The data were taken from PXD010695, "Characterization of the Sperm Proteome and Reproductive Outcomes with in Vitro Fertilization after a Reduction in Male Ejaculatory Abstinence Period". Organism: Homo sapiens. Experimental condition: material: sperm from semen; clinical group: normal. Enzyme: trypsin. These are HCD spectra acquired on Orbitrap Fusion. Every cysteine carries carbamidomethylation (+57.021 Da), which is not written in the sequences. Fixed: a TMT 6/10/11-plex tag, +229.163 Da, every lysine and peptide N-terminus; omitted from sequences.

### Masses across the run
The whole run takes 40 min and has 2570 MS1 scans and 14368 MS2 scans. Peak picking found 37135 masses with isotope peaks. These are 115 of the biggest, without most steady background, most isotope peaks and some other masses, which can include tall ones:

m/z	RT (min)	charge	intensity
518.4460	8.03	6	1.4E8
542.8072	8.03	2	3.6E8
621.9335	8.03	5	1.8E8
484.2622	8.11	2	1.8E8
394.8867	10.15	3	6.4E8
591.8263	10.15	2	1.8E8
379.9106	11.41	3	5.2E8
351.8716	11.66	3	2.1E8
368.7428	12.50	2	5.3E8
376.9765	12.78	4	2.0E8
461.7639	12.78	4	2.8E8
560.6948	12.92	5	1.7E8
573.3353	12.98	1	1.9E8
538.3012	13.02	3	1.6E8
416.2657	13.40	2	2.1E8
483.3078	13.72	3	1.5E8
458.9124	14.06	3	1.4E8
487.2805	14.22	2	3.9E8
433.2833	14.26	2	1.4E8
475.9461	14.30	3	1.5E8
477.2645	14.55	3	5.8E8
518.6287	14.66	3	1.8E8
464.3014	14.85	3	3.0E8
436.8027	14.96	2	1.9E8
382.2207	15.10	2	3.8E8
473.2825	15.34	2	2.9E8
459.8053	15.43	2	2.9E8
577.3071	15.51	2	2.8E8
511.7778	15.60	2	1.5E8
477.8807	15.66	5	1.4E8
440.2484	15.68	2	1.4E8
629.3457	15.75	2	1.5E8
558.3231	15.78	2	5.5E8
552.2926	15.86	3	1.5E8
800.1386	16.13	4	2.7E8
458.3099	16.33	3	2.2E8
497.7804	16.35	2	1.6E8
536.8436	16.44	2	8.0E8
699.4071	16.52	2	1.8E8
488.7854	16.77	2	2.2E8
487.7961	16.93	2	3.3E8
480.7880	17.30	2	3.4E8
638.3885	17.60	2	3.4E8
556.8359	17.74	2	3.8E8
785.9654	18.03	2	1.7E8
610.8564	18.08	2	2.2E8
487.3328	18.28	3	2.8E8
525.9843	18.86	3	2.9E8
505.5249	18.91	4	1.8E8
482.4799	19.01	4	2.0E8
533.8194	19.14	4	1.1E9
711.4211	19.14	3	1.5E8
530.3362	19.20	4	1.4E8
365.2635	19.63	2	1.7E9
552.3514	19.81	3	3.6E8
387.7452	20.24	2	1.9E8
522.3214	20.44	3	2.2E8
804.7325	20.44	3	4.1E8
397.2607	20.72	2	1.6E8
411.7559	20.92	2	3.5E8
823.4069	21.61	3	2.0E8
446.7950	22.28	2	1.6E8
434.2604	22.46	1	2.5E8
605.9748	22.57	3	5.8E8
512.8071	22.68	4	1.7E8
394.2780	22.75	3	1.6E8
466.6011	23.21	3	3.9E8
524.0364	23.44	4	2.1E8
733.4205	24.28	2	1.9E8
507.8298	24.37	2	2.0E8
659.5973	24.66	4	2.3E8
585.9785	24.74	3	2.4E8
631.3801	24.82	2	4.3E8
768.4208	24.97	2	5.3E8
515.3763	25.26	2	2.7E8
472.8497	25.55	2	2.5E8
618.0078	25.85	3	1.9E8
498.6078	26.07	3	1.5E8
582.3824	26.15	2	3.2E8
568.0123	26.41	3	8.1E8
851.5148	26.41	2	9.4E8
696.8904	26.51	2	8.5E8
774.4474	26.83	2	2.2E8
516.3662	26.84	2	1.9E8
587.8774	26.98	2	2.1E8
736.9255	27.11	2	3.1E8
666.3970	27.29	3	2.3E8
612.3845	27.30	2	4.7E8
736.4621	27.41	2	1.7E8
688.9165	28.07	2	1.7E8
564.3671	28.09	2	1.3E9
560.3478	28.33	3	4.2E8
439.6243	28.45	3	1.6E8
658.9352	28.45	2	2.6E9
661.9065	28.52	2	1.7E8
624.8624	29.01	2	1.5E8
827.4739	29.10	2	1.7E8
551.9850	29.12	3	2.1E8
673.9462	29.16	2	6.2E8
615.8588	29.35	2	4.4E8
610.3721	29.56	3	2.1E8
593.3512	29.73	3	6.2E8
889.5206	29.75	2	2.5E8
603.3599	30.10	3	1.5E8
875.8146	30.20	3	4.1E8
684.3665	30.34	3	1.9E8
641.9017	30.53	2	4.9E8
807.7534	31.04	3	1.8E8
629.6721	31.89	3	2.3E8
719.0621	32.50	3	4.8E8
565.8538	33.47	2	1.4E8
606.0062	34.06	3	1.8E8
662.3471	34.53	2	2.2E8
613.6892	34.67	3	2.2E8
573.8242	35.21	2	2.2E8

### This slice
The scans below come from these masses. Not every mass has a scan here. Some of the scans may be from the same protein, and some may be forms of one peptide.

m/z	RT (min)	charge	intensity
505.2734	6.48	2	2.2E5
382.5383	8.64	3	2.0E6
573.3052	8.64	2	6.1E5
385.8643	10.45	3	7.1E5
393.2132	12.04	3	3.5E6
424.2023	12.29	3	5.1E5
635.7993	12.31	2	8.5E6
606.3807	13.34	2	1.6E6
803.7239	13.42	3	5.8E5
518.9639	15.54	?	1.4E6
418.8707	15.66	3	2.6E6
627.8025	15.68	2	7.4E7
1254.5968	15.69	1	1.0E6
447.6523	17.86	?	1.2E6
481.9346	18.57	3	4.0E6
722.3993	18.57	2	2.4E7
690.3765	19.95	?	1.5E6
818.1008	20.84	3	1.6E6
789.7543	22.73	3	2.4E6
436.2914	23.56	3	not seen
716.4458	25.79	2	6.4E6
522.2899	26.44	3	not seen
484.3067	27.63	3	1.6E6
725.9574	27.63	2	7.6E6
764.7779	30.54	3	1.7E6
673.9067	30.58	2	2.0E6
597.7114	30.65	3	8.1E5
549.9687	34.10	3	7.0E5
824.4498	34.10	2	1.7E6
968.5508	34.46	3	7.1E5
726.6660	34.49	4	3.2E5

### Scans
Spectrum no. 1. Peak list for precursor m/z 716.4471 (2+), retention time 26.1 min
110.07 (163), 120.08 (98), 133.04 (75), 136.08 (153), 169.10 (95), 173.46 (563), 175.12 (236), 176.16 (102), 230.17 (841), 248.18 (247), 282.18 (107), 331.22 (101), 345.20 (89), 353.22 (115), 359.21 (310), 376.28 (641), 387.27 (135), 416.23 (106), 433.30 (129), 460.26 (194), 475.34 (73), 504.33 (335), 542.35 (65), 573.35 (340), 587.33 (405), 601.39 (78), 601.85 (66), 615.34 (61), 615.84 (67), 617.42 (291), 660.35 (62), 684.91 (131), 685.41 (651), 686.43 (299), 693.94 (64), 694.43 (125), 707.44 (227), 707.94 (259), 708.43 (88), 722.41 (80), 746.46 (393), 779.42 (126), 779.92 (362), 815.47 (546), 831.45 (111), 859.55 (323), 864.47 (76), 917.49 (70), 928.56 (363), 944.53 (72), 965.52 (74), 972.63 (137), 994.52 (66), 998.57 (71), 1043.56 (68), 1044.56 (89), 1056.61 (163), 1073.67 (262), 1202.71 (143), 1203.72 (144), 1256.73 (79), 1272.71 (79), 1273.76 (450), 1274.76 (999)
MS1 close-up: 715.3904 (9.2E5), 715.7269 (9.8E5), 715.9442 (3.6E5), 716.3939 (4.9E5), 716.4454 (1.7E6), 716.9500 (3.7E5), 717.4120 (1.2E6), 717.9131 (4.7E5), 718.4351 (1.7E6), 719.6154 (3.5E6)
Identified fragments: y1 +K (376.28), y2 +Q (504.33), y3 +I (617.42), y4 +E (746.46), y5 +L (859.55), y6 +L (972.63), y7 +T (1073.67), b1 +E (359.21), b2 +T (460.26), b3 +L (573.35), b4 +L (686.43), b5 +E (815.47), b6 +I (928.56), b7 +Q (1056.61), a1 (331.22), precursor-H2O++ (707.44), cleaved tag (230.17), precursor-H2O++ 13C (707.94)
Plausible peptides:
#1 ETLLEIQK: 99%
Protein: Chloride channel CLIC-like protein 1 (CLCC1, Q96S66)

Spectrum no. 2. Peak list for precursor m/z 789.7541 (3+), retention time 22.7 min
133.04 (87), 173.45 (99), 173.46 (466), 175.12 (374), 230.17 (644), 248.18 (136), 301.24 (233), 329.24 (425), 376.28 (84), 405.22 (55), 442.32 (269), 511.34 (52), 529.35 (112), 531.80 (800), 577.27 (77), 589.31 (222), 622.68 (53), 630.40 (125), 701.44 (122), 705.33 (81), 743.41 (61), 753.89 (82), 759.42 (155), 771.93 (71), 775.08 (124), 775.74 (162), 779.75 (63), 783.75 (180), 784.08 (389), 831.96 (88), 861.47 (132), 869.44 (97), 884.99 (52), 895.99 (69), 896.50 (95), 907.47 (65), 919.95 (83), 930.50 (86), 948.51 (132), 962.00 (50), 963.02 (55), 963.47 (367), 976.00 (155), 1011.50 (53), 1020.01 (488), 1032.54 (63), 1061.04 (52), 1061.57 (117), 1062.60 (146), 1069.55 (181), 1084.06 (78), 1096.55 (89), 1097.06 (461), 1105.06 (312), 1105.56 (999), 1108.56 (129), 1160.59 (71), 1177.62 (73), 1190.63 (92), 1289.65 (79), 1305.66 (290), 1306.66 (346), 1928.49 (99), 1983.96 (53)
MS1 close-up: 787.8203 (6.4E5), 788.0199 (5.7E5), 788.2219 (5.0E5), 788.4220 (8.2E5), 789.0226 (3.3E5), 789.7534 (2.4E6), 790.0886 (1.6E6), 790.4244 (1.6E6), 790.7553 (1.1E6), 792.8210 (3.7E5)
Identified fragments: y1 +R (175.12), y4 +CLE (577.27), y5 +Q (705.33), y6 +K (1062.60), y6++ (531.80), y7 +D (1177.62), y7++ (589.31), y8 +E (1306.66), y10++ +SL (753.89), y12++ +AC (869.44), y13++ +T (919.95), y14++ +S (963.47), y15++ +I (1020.01), b1 +V (329.24), b2 +I (442.32), b3 +S (529.35), b4 +T (630.40), b5 +A (701.44), b6 +C (861.47), b7 +S (948.51), b9 +LE (1190.63), b10 +D (1305.66), b11++ +K (831.96), b12++ +Q (895.99), b13++ +C (976.00), b14++ +L (1032.54), b15++ +E (1097.06), y7-NH3 (1160.59), y8-NH3 (1289.65), y15-NH3++ (1011.50), b3-H2O (511.34), b7-H2O (930.50), a1 (301.24), precursor-H2O+++ (783.75), precursor-NH3+++ (784.08), immonium C(cam) (133.04), cleaved tag (230.17), b12++ 13C (896.50)
Plausible peptides:
#1 VISTACSLEDKQCLER: 99%
Protein: Quinone oxidoreductase-like protein 1 (CRYZL1, O95825)

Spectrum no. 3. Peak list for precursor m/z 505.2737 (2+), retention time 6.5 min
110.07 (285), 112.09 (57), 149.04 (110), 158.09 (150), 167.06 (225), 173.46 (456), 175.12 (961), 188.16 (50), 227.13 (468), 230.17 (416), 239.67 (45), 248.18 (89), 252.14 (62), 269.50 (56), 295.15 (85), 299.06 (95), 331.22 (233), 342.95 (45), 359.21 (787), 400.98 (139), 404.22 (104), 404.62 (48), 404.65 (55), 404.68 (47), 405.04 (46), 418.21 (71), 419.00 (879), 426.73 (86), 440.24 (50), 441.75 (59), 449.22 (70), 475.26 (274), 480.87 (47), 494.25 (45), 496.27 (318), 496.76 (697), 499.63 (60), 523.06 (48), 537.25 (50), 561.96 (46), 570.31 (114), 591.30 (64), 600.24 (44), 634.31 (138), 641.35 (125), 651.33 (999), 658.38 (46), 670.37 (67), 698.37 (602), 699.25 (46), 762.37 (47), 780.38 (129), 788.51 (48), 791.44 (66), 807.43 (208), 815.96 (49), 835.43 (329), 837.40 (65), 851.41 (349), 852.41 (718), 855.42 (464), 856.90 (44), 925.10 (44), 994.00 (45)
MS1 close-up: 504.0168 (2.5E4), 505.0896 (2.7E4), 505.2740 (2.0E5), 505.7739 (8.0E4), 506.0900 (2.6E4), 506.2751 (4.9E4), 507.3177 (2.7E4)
Identified fragments: y1 +R (175.12), y4 +AGH (440.24), y6 +PN (651.33), b1 +E (359.21), b3 +PN (570.31), b4 +A (641.35), b5 +G (698.37), b6 +H (835.43), b6++ (418.21), y1-NH3 (158.09), y2-NH3 (295.15), y5-NH3 (537.25), y6-NH3 (634.31), a1 (331.22), a5 (670.37), a6 (807.43), precursor-H2O++ (496.27), precursor-NH3++ (496.76), immonium H (110.07), immonium R-NH3 (112.09), cleaved tag (230.17)
Plausible peptides:
#1 EPNAGHR: 95%
Protein: NAD-dependent protein deacylase sirtuin-5, mitochondrial (SIRT5, Q9NXA8)

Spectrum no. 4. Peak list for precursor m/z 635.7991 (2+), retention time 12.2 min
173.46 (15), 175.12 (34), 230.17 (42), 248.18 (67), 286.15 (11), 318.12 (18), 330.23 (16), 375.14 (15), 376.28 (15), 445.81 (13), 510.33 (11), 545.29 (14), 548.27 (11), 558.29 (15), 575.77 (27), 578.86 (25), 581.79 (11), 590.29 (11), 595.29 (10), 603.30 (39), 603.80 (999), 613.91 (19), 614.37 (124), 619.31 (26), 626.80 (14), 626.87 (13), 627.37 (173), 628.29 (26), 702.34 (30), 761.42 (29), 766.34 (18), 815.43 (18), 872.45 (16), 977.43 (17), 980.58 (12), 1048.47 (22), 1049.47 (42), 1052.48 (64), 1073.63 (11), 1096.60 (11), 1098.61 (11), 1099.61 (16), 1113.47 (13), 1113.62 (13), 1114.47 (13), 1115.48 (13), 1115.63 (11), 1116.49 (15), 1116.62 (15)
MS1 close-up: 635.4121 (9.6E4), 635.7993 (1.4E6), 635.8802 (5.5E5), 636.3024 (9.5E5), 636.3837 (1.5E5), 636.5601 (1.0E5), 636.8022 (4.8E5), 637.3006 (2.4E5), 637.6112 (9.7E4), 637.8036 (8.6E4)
Identified fragments: y1 +R (175.12), b3 +GCT (548.27), b4 +A (619.31), b5 +M[Oxidation] (766.34), y2-NH3 (318.12), y3-NH3 (375.14), b5-CH4SO (702.34), b6-CH4SO (815.43), b7-CH4SO (872.45), precursor-CH4SO++ (603.80), precursor-H2O++ (626.80), cleaved tag (230.17)
Plausible peptides:
#1 GCTAM[Oxidation]IGCR: 90%
Protein: Testis-expressed protein 101 (TEX101, Q9BY14)

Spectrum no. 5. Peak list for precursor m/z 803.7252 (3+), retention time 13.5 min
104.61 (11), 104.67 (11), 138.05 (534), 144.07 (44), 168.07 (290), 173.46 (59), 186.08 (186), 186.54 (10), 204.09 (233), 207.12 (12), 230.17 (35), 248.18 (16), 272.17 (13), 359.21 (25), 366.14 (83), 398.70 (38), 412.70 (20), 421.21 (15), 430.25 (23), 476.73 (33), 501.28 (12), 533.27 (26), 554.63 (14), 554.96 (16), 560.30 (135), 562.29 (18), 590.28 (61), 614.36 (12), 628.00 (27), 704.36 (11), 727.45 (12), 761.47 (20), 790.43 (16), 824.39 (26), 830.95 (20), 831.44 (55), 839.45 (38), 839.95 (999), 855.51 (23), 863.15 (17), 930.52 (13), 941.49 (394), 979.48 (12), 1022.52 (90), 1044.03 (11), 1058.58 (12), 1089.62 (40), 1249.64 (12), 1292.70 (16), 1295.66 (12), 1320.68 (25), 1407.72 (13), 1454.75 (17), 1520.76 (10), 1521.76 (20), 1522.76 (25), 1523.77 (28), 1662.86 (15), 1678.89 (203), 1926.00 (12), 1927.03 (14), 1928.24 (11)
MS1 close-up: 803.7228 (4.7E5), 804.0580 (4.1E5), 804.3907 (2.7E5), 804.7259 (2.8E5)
Identified fragments: y2 +PR (272.17), y4 +TQ (501.28), y5 +L (614.36), y6 +L (727.45), y7 +Q (855.51), y9 +PH (1089.62), y10 +C (1249.64), y11 +A (1320.68), b1 +E (359.21), b2 +A (430.25), b3 +C (590.28), b5 +PH (824.39), b5++ (412.70), b6++ +Q (476.73), b7++ +L (533.27), b10 +LTQ (1407.72), b10++ (704.36), a3 (562.29), oxonium HexNAc fragment (138.05), oxonium HexNAc fragment (144.07), oxonium HexNAc-2H2O (168.07), oxonium HexNAc-H2O (186.08), oxonium HexNAc (204.09), oxonium HexHexNAc (366.14), Y0+++ (560.30), Y1+++ (628.00), Y0++ (839.95), Y1++ (941.49), Y0 (1678.89), cleaved tag (230.17)
Plausible peptides:
#1 EACPHQLLT[Glycan:O-HexNAc2Hex2]QPR: 90%
Protein: Testis-expressed protein 101 (TEX101, Q9BY14)

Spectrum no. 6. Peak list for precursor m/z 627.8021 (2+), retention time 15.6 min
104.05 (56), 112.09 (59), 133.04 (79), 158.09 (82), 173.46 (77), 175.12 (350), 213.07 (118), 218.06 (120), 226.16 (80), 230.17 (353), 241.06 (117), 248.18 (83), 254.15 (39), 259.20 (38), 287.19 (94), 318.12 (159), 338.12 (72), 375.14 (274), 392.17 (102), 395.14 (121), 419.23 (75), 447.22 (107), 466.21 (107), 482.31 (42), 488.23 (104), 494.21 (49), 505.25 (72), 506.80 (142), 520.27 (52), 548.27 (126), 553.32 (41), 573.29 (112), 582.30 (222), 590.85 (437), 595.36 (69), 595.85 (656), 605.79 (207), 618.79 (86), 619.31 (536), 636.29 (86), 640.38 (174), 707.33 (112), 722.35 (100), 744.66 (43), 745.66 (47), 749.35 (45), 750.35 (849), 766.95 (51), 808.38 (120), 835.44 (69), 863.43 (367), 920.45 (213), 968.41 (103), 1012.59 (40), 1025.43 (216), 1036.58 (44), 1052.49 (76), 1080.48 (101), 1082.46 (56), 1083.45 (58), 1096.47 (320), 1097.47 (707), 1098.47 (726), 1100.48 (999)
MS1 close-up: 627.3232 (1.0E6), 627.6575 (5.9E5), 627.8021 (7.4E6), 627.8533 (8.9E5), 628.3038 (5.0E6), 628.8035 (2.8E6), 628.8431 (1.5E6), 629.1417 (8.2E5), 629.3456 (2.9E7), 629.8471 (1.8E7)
Against scan 4, the neutral mass is about 15.99 Da lighter. The peaks in common include that scan's b3, b4 and y1. Moved by the same mass: scan 4's b5 to 750.35.
Identified fragments: y1 +R (175.12), y3 +GC (392.17), y4 +I (505.25), y5 +M (636.29), y6 +A (707.33), y7 +T (808.38), y8 +C (968.41), b1 +G (287.19), b2 +C (447.22), b3 +T (548.27), b4 +A (619.31), b5 +M (750.35), b6 +I (863.43), b7 +G (920.45), b8 +C (1080.48), y1-NH3 (158.09), y2-NH3 (318.12), y3-NH3 (375.14), y4-NH3 (488.23), a1 (259.20), a2 (419.23), a3 (520.27), a5 (722.35), a6 (835.44), a8 (1052.49), precursor-H2O++ (618.79), immonium M (104.05), immonium R-NH3 (112.09), immonium C(cam) (133.04), cleaved tag (230.17)
Plausible peptides:
#1 GCTAMIGCR: 99%
Protein: Testis-expressed protein 101 (TEX101, Q9BY14)

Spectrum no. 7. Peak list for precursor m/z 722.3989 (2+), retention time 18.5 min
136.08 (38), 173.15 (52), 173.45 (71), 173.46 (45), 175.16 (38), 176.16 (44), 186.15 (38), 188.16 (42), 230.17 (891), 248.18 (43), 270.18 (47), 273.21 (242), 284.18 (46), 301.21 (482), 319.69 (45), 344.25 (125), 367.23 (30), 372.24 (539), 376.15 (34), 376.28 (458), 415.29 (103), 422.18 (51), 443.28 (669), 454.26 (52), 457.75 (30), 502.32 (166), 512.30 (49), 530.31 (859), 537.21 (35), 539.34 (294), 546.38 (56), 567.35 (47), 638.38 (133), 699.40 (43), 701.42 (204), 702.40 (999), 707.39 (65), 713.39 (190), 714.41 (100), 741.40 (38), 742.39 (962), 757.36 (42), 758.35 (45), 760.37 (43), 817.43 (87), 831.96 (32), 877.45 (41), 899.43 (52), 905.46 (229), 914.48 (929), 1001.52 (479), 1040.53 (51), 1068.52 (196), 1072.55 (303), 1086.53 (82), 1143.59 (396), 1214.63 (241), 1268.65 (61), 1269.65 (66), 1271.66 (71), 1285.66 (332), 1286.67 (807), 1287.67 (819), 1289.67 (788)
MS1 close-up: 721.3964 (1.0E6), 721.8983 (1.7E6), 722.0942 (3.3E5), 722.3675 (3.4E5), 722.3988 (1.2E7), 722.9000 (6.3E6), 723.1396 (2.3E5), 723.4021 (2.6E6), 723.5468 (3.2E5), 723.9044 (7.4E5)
Identified fragments: y1 +K (376.28), y2 +Y (539.34), y3 +Y (702.40), y4 +D (817.43), y5 +P (914.48), y5++ (457.75), y6 +S (1001.52), y7 +A (1072.55), y8 +A (1143.59), b1 +A (301.21), b2 +A (372.24), b3 +A (443.28), b4 +S (530.31), b6 +PD (742.39), b7 +Y (905.46), b8 +Y (1068.52), b4-H2O (512.30), a1 (273.21), a2 (344.25), a3 (415.29), a4 (502.32), a8 (1040.53), precursor-H2O++ (713.39), int. PDY (376.15), immonium Y (136.08), cleaved tag (230.17)
Plausible peptides:
#1 AAASPDYYK: 99%
Protein: Pyruvate dehydrogenase E1 component subunit alpha, testis-specific form, mitochondrial (PDHA2, P29803)
Probably mixed in: HSLALGSATEDKDSMETDDCSR (4+, m/z 721.59): y3 (422.18), b2 (454.26), y4 (537.21), b3 (567.35), b4 (638.38)

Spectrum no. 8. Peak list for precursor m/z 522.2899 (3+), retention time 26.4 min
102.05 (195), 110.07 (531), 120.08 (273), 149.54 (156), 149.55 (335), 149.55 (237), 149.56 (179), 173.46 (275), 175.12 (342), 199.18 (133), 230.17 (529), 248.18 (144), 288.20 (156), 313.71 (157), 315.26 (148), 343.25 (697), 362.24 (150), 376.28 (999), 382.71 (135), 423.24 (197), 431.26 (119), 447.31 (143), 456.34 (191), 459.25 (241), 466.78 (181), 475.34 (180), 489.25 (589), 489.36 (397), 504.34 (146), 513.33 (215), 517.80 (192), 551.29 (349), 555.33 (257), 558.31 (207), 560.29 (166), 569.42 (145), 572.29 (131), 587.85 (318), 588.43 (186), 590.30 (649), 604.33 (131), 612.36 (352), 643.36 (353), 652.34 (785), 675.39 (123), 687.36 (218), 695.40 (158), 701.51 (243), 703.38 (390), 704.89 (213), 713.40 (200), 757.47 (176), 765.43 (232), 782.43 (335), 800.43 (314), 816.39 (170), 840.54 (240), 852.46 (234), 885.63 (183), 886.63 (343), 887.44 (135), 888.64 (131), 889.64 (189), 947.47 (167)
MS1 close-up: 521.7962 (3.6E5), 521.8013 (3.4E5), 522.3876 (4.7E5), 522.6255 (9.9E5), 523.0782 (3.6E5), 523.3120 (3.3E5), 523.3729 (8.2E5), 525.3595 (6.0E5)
Identified fragments: y1 +R (175.12), y3 +TF (423.24), y4 +Q (551.29), y5 +T (652.34), y6 +L (765.43), y7 +S (852.46), b1 +L (343.25), b3 +PD (555.33), b4 +G (612.36), b5 +T (713.40), b6 +S (800.43), b5-H2O (695.40), b6-H2O (782.43), a1 (315.26), immonium F (120.08), cleaved tag (230.17)
Plausible peptides:
#1 LPDGTSLTQTFR: 99%
Protein: UBX domain-containing protein 1 (UBXN1, Q04323)

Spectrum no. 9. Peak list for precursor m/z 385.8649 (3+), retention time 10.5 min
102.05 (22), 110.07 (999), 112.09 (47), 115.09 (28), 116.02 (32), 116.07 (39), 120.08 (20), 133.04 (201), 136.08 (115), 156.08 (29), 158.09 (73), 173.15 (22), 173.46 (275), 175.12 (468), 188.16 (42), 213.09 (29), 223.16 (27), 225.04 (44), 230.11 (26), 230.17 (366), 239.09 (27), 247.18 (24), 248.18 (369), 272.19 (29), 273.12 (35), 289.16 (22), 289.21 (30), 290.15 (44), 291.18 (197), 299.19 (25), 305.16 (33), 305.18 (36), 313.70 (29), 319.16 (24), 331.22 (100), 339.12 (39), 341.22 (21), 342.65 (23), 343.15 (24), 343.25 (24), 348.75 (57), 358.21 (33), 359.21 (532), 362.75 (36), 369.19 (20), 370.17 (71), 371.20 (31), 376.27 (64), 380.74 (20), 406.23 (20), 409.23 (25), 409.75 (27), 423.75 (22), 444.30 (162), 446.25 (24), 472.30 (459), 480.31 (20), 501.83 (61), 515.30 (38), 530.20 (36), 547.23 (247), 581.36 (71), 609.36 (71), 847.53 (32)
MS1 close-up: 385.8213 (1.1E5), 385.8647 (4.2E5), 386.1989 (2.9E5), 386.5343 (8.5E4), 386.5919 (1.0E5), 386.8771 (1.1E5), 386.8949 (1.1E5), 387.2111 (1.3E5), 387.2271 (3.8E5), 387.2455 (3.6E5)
Identified fragments: y1 +R (175.12), y2 +D (290.15), y4 +CP (547.23), y5++ +H (342.65), b1 +E (359.21), b2 +L (472.30), b3 +H (609.36), b3++ (305.18), y1-NH3 (158.09), y2-NH3 (273.12), y3-H2O (369.19), y3-NH3 (370.17), y4-NH3 (530.20), a1 (331.22), a2 (444.30), a3 (581.36), int. PD (213.09), immonium E (102.05), immonium H (110.07), immonium R-NH3 (112.09), immonium C(cam) (133.04), cleaved tag (230.17)
Plausible peptides:
#1 ELHCPDR: 95%
Protein: Protein FAM98C (FAM98C, Q17RN3)

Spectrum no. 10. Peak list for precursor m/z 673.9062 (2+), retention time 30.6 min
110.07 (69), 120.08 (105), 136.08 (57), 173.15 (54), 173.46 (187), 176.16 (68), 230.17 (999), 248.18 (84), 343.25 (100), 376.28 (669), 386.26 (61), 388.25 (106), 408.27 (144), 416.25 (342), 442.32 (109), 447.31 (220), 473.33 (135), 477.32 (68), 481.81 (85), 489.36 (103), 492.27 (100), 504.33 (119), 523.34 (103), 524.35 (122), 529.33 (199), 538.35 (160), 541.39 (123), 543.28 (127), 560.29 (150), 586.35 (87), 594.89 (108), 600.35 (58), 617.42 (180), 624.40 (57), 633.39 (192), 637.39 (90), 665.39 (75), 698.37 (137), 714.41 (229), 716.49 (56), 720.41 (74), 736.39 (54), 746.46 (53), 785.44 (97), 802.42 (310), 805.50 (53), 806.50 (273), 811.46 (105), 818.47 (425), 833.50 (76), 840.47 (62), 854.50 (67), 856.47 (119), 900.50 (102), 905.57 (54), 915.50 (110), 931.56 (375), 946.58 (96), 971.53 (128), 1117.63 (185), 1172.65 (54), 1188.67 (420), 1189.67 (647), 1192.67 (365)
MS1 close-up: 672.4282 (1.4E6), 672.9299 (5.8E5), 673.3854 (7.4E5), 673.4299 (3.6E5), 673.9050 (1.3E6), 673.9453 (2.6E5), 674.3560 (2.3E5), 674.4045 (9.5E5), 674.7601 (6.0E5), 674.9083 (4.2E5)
Identified fragments: y1 +K (376.28), y2 +A (447.31), y3 +W (633.39), y5 +GQ (818.47), y6 +L (931.56), b1 +W (416.25), b2 +L (529.33), b3 +G (586.35), b4 +Q (714.41), b5 +W (900.50), b6 +A (971.53), a1 (388.25), precursor-NH3++ (665.39), cleaved tag (230.17)
Plausible peptides:
#1 WLGQWAK: 99%
Protein: Actin filament-associated protein 1-like 2 (AFAP1L2, Q8N4X5)

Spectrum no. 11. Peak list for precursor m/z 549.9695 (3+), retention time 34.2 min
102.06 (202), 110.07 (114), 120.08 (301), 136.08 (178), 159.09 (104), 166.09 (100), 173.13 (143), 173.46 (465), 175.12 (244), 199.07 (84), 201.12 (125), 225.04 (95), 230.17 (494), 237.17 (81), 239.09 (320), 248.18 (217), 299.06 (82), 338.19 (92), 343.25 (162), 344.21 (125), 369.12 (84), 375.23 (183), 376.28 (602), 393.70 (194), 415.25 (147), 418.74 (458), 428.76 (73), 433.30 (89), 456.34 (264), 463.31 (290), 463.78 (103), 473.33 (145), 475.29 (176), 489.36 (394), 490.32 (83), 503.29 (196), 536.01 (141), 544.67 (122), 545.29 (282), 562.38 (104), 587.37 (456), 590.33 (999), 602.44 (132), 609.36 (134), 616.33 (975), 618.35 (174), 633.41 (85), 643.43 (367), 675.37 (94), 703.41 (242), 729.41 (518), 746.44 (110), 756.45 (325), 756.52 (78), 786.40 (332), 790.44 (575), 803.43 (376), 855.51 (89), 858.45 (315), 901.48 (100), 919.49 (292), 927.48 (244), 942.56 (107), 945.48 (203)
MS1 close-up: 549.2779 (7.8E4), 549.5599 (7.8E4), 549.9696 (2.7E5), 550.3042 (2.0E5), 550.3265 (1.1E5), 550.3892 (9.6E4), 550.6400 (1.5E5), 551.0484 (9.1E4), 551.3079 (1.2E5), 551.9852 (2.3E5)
Identified fragments: y1 +R (175.12), y3 +SL (375.23), y4 +Q (503.29), y5 +S (590.33), y6 +L (703.41), y7 +S (790.44), y8 +E (919.49), b2 +WE (545.29), b3 +A (616.33), b4 +L (729.41), b5 +E (858.45), b6 +S (945.48), y8-H2O (901.48), b6-H2O (927.48), immonium E (102.06), immonium W (159.09), cleaved tag (230.17)
Plausible peptides:
#1 WEALESLSQSLR: 99%
Protein: Protein FAM98C (FAM98C, Q17RN3)

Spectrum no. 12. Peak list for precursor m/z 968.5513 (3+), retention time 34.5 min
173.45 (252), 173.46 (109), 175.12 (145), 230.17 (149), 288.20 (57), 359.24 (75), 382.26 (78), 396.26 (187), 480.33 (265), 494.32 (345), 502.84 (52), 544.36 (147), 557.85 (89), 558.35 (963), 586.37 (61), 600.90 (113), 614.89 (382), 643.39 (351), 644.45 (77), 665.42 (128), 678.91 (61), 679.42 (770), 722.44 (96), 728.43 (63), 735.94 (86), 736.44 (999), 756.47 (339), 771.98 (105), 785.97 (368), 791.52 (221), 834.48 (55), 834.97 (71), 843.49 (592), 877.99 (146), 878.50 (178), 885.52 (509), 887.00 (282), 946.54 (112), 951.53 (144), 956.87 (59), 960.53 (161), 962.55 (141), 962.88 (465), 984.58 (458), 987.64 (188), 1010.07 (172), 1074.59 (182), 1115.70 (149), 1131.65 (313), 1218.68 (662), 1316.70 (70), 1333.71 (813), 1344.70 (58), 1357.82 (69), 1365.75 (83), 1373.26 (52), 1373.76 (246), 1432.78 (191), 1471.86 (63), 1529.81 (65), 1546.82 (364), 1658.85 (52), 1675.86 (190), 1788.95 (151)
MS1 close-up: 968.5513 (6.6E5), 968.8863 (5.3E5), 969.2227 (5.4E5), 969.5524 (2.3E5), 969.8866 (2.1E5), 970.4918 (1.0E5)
Identified fragments: y1 +R (175.12), y2 +L (288.20), y3 +A (359.24), y5 +QV (586.37), y6 +G (643.39), y7 +L (756.47), y8 +E (885.52), y9 +V (984.58), y10 +F (1131.65), y11 +S (1218.68), y12 +D (1333.71), y13 +V (1432.78), y14 +N (1546.82), y15 +E (1675.86), y16 +L (1788.95), b2 +GK (644.45), b3 +F (791.52), b3++ (396.26), b5 +PV (987.64), b5++ (494.32), b6 +Q (1115.70), b6++ (558.35), b7++ +L (614.89), b8 +E (1357.82), b8++ (679.42), b9 +N (1471.86), b9++ (736.44), b10++ +V (785.97), b11++ +D (843.49), b12++ +S (887.00), b13++ +F (960.53), b14++ +V (1010.07), b15++ +E (1074.59), b11-H2O++ (834.48), b11-NH3++ (834.97), b12-H2O++ (877.99), b13-H2O++ (951.53), precursor-H2O+++ (962.55), precursor-NH3+++ (962.88), cleaved tag (230.17), b12-H2O++ 13C (878.50)
Plausible peptides:
#1 GKFPVQLENVDSFVELGQVALR: 99%
Protein: Nicastrin (NCSTN, Q92542)

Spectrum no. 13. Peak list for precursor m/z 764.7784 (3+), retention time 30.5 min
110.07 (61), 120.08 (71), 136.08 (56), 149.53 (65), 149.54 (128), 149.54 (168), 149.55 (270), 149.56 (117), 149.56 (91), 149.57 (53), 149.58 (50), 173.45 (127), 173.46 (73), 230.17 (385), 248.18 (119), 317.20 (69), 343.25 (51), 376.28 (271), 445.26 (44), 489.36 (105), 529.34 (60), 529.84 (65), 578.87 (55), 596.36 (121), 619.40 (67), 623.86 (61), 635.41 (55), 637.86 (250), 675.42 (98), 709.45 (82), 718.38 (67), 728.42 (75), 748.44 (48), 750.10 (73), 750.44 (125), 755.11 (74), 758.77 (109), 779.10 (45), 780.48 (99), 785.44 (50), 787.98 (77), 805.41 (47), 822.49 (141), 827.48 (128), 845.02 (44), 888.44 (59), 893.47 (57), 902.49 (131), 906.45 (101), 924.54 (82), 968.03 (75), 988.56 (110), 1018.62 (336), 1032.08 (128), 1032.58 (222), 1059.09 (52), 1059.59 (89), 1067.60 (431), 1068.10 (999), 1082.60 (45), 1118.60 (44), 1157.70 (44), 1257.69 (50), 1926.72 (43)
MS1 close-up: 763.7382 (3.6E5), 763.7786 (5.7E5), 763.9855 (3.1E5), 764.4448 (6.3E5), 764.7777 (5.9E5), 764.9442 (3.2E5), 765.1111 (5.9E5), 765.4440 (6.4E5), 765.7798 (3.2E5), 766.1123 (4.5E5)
Identified fragments: y1 +K (376.28), y2 +L (489.36), y4 +GE (675.42), y5 +F (822.49), y7 +PV (1018.62), y12++ (787.98), y14++ +CL (924.54), y15++ +Q (988.56), b1 +S (317.20), b2 +Q (445.26), b4 +CL (718.38), b5 +S (805.41), b6 +T (906.45), b8 +LV (1118.60), b9++ +R (637.86), b14++ (902.49), y8-NH3 (1157.70), b6-H2O (888.44), b9-NH3 (1257.69), b14-H2O++ (893.47), precursor-H2O+++ (758.77), immonium F (120.08), cleaved tag (230.17)
Plausible peptides:
#1 SQCLSTLVRPVFGELK: 99%
Protein: Serine/threonine-protein kinase 25 (STK25, O00506)

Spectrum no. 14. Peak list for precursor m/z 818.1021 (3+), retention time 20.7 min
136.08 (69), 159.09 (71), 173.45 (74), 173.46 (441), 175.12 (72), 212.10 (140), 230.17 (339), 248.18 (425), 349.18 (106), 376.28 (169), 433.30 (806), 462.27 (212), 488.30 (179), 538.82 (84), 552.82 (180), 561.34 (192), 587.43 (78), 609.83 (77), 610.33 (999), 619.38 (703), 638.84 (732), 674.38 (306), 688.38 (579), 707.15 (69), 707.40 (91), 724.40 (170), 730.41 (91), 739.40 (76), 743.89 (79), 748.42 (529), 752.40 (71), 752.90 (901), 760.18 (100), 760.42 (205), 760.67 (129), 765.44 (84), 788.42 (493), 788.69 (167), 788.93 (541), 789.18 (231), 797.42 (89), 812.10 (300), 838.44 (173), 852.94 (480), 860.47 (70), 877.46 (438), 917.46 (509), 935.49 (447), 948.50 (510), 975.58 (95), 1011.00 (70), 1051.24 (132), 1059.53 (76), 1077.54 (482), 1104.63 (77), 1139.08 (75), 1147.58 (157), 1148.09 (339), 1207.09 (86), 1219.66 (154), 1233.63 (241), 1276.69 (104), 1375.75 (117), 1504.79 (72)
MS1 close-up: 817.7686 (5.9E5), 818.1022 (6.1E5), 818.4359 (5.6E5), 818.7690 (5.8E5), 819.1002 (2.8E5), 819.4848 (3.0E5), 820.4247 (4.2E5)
Identified fragments: y1 +K (376.28), y2 +G (433.30), y3 +W (619.38), y4 +E (748.42), y5 +E (877.46), y6 +A (948.50), y7 +E (1077.54), y9 +GV (1233.63), b1 +K (587.43), b5 (975.58), b5++ (488.30), b6 +E (1104.63), b6++ (552.82), b7 +N[Deamidated] (1219.66), b7++ (610.33), b8 +G (1276.69), b8++ (638.84), b9 +V (1375.75), b9++ (688.38), b10 +E (1504.79), b10++ (752.90), b11++ +A (788.42), b12++ +E (852.94), b13++ +E (917.46), y4-H2O (730.41), y7-H2O (1059.53), b10-H2O++ (743.89), precursor-H2O+++ (812.10), immonium W (159.09), cleaved tag (230.17)
Plausible peptides:
#1 KTTGEEN[Deamidated]GVEAEEWGK: 99%
Protein: Dynamin-1-like protein (DNM1L, O00429)

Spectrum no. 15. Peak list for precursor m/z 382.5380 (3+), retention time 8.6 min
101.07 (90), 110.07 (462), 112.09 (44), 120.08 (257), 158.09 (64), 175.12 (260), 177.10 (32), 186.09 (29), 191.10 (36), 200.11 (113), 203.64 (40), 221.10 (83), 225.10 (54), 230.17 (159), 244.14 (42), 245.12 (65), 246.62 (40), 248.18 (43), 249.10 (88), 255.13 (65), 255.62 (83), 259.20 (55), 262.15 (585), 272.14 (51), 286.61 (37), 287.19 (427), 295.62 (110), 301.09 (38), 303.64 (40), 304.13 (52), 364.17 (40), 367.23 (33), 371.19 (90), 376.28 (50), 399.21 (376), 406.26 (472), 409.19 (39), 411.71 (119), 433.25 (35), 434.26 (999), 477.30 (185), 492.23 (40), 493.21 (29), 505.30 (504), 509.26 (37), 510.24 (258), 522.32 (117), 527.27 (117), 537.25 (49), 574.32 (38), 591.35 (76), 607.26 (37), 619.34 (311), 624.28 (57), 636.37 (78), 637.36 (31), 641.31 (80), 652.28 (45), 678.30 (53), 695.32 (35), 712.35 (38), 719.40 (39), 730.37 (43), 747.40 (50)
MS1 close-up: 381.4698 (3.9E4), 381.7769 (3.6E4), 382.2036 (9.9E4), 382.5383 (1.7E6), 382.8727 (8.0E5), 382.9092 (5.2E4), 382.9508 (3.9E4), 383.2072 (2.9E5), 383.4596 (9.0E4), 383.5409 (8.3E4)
Identified fragments: y1 +R (175.12), y2 +S (262.15), y3 +H (399.21), y3++ (200.11), y4 +Q (527.27), y5 +N (641.31), y6 +A (712.35), b1 +G (287.19), b2 +F (434.26), b3 +A (505.30), b4 +N (619.34), b5 +Q (747.40), y1-NH3 (158.09), y2-H2O (244.14), y2-NH3 (245.12), y3-H2O++ (191.10), y4-H2O (509.26), y4-NH3 (510.24), y4-H2O++ (255.13), y4-NH3++ (255.62), y5-NH3 (624.28), y6-NH3 (695.32), b5-NH3 (730.37), a1 (259.20), a2 (406.26), a3 (477.30), a4 (591.35), a5 (719.40), int. AN (186.09), int. HS (225.10), immonium Q (101.07), immonium H (110.07), immonium R-NH3 (112.09), immonium F (120.08), cleaved tag (230.17)
Plausible peptides:
#1 GFANQHSR: 99%
Protein: Serine/threonine-protein kinase 25 (STK25, O00506)

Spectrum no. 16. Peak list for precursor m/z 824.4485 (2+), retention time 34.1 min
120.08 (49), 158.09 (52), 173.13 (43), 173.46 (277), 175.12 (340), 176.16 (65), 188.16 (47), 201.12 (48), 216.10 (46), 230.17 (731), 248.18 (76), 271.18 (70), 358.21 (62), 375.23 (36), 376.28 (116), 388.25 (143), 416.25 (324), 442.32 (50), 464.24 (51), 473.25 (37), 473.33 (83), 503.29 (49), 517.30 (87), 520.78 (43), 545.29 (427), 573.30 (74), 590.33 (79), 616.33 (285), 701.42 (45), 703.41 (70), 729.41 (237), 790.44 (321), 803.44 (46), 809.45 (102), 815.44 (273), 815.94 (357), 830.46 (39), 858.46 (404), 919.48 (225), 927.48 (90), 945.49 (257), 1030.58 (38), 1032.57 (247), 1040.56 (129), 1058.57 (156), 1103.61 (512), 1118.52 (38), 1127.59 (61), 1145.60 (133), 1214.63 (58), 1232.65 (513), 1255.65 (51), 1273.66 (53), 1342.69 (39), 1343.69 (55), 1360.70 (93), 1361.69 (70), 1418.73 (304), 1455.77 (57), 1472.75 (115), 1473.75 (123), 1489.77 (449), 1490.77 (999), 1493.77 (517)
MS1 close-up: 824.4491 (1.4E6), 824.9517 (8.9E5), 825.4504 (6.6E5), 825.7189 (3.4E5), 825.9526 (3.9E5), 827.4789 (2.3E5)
Same neutral mass as scan 11, in a different charge state and at about the same time. Recurring here: scan 11's b6, y1, y3, y4, y5, y6, y7 and y8.
Identified fragments: y1 +R (175.12), y3 +SL (375.23), y4 +Q (503.29), y5 +S (590.33), y6 +L (703.41), y7 +S (790.44), y8 +E (919.48), y9 +L (1032.57), y10 +A (1103.61), y11 +E (1232.65), b1 +W (416.25), b2 +E (545.29), b3 +A (616.33), b4 +L (729.41), b5 +E (858.46), b6 +S (945.49), b7 +L (1058.57), b8 +S (1145.60), b9 +Q (1273.66), b10 +S (1360.70), y1-NH3 (158.09), y2-NH3 (271.18), y3-NH3 (358.21), y5-NH3 (573.30), y11-H2O (1214.63), b6-H2O (927.48), b7-H2O (1040.56), b8-H2O (1127.59), b9-H2O (1255.65), b10-H2O (1342.69), b11-H2O (1455.77), a1 (388.25), a2 (517.30), a4 (701.42), a5 (830.46), a7 (1030.58), precursor-H2O++ (815.44), int. SL-CO (173.13), int. SL (201.12), int. SQ (216.10), cleaved tag (230.17), precursor-H2O++ 13C (815.94), b10-H2O 13C (1343.69)
Plausible peptides:
#1 WEALESLSQSLR: 99%
Protein: Protein FAM98C (FAM98C, Q17RN3)

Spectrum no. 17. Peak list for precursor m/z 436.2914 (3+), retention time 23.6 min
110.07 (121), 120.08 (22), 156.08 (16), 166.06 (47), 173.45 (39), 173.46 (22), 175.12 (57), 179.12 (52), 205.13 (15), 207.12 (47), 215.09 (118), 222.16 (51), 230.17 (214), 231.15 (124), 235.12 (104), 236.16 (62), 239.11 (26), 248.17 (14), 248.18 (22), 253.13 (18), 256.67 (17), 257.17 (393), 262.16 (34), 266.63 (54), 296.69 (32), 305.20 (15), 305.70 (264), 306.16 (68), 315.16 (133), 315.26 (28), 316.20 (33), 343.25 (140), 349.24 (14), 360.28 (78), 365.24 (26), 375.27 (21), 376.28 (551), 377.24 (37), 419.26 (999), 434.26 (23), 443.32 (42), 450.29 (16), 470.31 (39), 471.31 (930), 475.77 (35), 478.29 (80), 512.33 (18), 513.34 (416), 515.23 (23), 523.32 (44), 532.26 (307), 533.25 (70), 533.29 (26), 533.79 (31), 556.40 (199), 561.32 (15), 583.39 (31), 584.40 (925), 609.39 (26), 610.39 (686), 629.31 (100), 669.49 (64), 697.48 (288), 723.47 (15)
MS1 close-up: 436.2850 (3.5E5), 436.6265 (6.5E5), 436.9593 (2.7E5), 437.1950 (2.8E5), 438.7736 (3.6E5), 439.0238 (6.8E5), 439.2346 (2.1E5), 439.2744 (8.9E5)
Identified fragments: y1 +K (376.28), y2 +H (513.34), y2++ (257.17), y3 +P (610.39), y3++ (305.70), y4 +L (723.47), b1 +L (343.25), b2 +Q (471.31), b3 +L (584.40), b4 +L (697.48), a1 (315.26), a2 (443.32), a3 (556.40), a4 (669.49), int. PH-CO (207.12), int. PH (235.12), immonium H (110.07), cleaved tag (230.17)
Plausible peptides:
#1 LQLLPHK: 99%
Protein: Quinone oxidoreductase-like protein 1 (CRYZL1, O95825)

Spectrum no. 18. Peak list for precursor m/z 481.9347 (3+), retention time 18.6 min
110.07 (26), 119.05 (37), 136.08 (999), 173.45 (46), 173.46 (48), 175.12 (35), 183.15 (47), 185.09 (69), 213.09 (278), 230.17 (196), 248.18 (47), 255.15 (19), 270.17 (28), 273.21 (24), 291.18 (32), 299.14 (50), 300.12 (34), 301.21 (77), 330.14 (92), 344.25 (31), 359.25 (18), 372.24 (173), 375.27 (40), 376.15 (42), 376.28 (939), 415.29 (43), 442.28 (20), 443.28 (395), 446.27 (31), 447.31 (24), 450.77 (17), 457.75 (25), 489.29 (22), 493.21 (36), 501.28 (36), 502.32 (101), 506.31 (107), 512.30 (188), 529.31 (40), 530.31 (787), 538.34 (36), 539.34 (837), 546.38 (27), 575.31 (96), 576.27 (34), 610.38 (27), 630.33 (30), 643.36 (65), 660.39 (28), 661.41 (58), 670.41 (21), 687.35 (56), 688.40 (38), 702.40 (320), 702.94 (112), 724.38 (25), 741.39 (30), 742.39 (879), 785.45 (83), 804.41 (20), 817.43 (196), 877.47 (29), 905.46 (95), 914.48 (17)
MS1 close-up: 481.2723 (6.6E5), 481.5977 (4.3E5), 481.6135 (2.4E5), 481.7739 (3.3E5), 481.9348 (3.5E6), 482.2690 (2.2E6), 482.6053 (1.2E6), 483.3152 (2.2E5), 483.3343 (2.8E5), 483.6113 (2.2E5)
Same neutral mass as scan 7, at another charge and at about the same time. Shared peaks include scan 7's b6, b7, y1, y2, y3, y4, y5 and y5++.
Identified fragments: y1 +K (376.28), y2 +Y (539.34), y2++ (270.17), y3 +Y (702.40), y4 +D (817.43), y5 +P (914.48), y5++ (457.75), b1 +A (301.21), b2 +A (372.24), b3 +A (443.28), b4 +S (530.31), b6 +PD (742.39), b7 +Y (905.46), y1-NH3 (359.25), b4-H2O (512.30), b6-H2O (724.38), a1 (273.21), a2 (344.25), a3 (415.29), a4 (502.32), a7 (877.47), int. SP (185.09), int. PD (213.09), int. SPD (300.12), int. PDY (376.15), immonium Y (136.08), cleaved tag (230.17)
Plausible peptides:
#1 AAASPDYYK: 99%
Protein: Pyruvate dehydrogenase E1 component subunit alpha, testis-specific form, mitochondrial (PDHA2, P29803)

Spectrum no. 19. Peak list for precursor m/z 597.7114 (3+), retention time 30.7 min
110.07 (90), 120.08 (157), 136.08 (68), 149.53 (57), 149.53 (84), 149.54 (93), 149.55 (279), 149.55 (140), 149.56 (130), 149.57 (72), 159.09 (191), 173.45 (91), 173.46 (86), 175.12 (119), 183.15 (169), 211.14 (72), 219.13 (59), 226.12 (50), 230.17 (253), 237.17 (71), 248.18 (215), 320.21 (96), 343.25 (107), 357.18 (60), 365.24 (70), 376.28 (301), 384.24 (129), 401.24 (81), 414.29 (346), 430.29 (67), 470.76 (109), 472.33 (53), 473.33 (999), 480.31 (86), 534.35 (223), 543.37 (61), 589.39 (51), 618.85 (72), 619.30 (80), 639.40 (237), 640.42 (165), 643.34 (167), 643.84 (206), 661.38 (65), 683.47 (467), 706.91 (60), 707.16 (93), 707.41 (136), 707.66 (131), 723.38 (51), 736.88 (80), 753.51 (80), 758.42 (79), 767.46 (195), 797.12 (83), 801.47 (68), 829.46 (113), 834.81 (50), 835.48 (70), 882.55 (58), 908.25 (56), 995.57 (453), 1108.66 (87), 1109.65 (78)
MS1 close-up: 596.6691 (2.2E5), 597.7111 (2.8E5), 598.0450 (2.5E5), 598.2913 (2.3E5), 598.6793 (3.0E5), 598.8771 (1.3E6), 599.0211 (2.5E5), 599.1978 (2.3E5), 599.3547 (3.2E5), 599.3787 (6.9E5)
Identified fragments: y1 +K (376.28), y2 +P (473.33), y2++ (237.17), y4 +PI (683.47), b1 +L (343.25), b2 +A (414.29), b4 +PQ (639.40), b5 +Q (767.46), b7 +LD (995.57), b8 +I (1108.66), int. QLD (357.18), cleaved tag (230.17)
Plausible peptides:
#1 LAPQQLDIPIPK: 99%
Protein: Dynein regulatory complex protein 11 (IQCA1, Q86XH1)

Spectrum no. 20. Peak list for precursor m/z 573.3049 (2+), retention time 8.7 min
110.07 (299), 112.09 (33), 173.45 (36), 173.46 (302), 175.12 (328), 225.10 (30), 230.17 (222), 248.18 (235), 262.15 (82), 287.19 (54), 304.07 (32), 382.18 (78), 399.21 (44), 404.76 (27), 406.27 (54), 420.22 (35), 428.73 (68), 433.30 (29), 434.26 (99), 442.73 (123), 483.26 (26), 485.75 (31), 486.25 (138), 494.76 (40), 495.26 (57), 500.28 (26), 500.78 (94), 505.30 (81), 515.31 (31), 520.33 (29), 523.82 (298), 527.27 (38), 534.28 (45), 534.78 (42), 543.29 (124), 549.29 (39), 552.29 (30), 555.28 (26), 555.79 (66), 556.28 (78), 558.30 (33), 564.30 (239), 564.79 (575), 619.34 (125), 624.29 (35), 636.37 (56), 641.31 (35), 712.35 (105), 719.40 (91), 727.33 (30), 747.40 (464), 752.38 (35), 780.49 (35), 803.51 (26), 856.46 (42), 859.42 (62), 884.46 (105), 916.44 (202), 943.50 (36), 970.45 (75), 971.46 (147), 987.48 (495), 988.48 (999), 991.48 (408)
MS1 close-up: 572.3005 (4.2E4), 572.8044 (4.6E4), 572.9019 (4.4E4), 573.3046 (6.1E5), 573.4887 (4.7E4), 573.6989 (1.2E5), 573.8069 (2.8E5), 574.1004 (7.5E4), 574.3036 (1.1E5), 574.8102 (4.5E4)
Same neutral mass as scan 15, at another charge and at about the same time. Shared peaks include that scan's b4, b5, y1, y2, y3, y4, y5 and y6.
Identified fragments: y1 +R (175.12), y2 +S (262.15), y3 +H (399.21), y4 +Q (527.27), y5 +N (641.31), y6 +A (712.35), y7 +F (859.42), b1 +G (287.19), b2 +F (434.26), b3 +A (505.30), b4 +N (619.34), b5 +Q (747.40), b6 +H (884.46), b6++ (442.73), b7++ +S (486.25), y3-NH3 (382.18), y5-NH3 (624.29), a2 (406.27), a5 (719.40), a6 (856.46), precursor-H2O++ (564.30), precursor-NH3++ (564.79), immonium H (110.07), immonium R-NH3 (112.09), cleaved tag (230.17)
Plausible peptides:
#1 GFANQHSR: 99%
Protein: Serine/threonine-protein kinase 25 (STK25, O00506)

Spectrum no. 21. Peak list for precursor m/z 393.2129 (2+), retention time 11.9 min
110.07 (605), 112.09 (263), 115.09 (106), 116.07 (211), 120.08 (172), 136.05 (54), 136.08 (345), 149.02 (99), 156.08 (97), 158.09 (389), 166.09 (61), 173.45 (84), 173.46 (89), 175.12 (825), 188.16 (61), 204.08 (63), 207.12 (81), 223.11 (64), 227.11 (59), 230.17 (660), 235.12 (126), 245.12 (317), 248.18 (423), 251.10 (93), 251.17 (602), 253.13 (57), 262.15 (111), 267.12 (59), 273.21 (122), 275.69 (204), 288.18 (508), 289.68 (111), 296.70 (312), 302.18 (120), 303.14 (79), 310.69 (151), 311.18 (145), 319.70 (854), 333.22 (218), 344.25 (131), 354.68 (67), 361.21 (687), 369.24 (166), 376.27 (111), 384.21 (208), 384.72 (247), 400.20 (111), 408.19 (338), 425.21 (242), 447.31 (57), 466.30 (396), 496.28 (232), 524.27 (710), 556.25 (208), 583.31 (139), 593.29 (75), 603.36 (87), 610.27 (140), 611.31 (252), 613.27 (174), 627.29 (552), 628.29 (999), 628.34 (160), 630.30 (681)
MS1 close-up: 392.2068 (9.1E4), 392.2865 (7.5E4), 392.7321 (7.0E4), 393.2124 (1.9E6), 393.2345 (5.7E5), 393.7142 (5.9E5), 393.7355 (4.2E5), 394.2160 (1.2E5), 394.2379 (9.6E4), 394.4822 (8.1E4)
Identified fragments: none made
Plausible peptides: no peptide assigned

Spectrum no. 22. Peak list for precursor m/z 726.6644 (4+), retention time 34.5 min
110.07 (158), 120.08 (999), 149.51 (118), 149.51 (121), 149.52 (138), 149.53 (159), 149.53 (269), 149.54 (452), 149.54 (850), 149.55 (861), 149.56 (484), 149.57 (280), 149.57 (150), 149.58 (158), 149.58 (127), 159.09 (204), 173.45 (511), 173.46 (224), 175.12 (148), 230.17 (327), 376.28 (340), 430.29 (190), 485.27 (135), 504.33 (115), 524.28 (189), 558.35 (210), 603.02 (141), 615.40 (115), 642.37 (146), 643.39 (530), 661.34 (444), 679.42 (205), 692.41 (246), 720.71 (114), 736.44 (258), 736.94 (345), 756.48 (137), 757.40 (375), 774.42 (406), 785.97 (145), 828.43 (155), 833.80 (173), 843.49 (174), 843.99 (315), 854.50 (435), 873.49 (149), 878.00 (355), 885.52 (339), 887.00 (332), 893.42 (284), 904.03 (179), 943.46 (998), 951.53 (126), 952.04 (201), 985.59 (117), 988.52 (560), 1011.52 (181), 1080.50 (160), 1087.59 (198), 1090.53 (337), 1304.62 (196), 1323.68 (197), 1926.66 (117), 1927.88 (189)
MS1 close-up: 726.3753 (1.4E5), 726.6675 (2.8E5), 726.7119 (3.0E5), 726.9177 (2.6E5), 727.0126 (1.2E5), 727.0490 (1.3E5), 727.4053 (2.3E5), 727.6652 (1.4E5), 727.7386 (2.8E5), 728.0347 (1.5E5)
Same neutral mass as scan 12, at another charge and at about the same time. Shared peaks include scan 12's b9++, b10++, b11++, b12++, y1, y6, y7 and y8.
Identified fragments: y1 +R (175.12), y6 (643.39), y7 +L (756.48), y8 +E (885.52), b6++ (558.35), b8++ +LE (679.42), b9++ +N (736.44), b10++ +V (785.97), b11++ +D (843.49), b12++ +S (887.00), b12-H2O++ (878.00), b13-H2O++ (951.53), immonium F (120.08), cleaved tag (230.17), b9++ 13C (736.94), b11++ 13C (843.99)
Plausible peptides:
#1 GKFPVQLENVDSFVELGQVALR: 90%
Protein: Nicastrin (NCSTN, Q92542)

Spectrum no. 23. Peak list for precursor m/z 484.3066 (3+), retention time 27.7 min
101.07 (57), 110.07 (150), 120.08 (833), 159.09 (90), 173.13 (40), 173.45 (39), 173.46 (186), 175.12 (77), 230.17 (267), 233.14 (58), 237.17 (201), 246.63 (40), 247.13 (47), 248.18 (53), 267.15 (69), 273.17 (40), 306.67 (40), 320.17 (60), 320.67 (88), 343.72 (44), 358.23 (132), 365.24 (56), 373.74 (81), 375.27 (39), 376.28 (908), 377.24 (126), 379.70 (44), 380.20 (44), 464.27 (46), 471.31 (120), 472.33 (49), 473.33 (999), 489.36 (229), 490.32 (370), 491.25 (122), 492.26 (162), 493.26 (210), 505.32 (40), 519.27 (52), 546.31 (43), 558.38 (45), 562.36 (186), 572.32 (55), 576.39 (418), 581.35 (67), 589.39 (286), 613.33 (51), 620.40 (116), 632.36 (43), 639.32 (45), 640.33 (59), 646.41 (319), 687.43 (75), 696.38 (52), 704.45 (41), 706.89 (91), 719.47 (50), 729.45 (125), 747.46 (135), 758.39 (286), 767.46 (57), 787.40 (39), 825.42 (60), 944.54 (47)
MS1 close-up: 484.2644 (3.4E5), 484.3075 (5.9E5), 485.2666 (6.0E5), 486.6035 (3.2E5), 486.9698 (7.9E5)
Identified fragments: y1 +K (376.28), y2 +L (489.36), y3 +S (576.39), y4 +Q (704.45), b1 +F (377.24), b2 +L (490.32), b3 +V (589.39), b4 +G (646.41), b5 +T (747.46), y3-H2O (558.38), y4-NH3 (687.43), y4-H2O++ (343.72), b5-H2O (729.45), b7-H2O (944.54), a5 (719.47), immonium Q (101.07), immonium F (120.08), cleaved tag (230.17)
Plausible peptides:
#1 FLVGTQSLK: 99%
Protein: EARP and GARP complex-interacting protein 1 (EIPR1, Q53HC9)

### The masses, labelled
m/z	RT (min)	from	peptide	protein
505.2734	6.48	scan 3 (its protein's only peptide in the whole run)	EPNAGHR	SIRT5 (rests on one peptide)
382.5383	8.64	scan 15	GFANQHSR	STK25
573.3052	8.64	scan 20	GFANQHSR	STK25
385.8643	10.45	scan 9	ELHCPDR	FAM98C
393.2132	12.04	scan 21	unknown	-
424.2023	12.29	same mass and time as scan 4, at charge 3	GCTAM[Oxidation]IGCR	TEX101
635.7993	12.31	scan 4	GCTAM[Oxidation]IGCR	TEX101
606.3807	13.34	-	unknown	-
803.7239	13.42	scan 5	EACPHQLLT[Glycan:O-HexNAc2Hex2]QPR	TEX101
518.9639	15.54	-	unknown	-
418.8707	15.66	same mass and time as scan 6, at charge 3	GCTAMIGCR	TEX101
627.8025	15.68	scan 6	GCTAMIGCR	TEX101
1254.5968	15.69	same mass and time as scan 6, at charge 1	GCTAMIGCR	TEX101
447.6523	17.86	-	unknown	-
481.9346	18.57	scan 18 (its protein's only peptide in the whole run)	AAASPDYYK	PDHA2 (rests on one peptide)
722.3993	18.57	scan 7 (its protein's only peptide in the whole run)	AAASPDYYK	PDHA2 (rests on one peptide)
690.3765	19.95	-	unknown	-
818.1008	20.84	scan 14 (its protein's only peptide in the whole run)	KTTGEEN[Deamidated]GVEAEEWGK	DNM1L (rests on one peptide)
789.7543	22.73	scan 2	VISTACSLEDKQCLER	CRYZL1
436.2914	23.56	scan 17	LQLLPHK	CRYZL1
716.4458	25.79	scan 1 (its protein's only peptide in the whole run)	ETLLEIQK	CLCC1 (rests on one peptide)
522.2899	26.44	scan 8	LPDGTSLTQTFR	UBXN1
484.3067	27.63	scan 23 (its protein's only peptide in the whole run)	FLVGTQSLK	EIPR1 (rests on one peptide)
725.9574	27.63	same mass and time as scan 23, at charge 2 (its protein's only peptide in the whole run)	FLVGTQSLK	EIPR1 (rests on one peptide)
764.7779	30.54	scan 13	SQCLSTLVRPVFGELK	STK25
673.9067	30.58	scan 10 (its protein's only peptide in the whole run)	WLGQWAK	AFAP1L2 (rests on one peptide)
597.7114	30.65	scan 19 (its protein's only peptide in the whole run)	LAPQQLDIPIPK	IQCA1 (rests on one peptide)
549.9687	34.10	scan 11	WEALESLSQSLR	FAM98C
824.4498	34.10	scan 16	WEALESLSQSLR	FAM98C
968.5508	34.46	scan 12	GKFPVQLENVDSFVELGQVALR	NCSTN
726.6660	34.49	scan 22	GKFPVQLENVDSFVELGQVALR	NCSTN

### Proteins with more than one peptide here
- Scans 2 and 17: 2 peptides of Quinone oxidoreductase-like protein 1 (CRYZL1, O95825). These scans cover residues 172-187 and 239-245 of its 349 residues.
- Scans 4, 5 and 6: 2 peptides of Testis-expressed protein 101 (TEX101, Q9BY14). These scans cover residues 184-192 and 207-218 of its 249 residues.
- Scans 9, 11 and 16: 2 peptides of Protein FAM98C (FAM98C, Q17RN3). These scans cover residues 89-95 and 211-222 of its 349 residues.
- Scans 13, 15 and 20: 2 peptides of Serine/threonine-protein kinase 25 (STK25, O00506). These scans cover residues 6-13 and 355-370 of its 426 residues.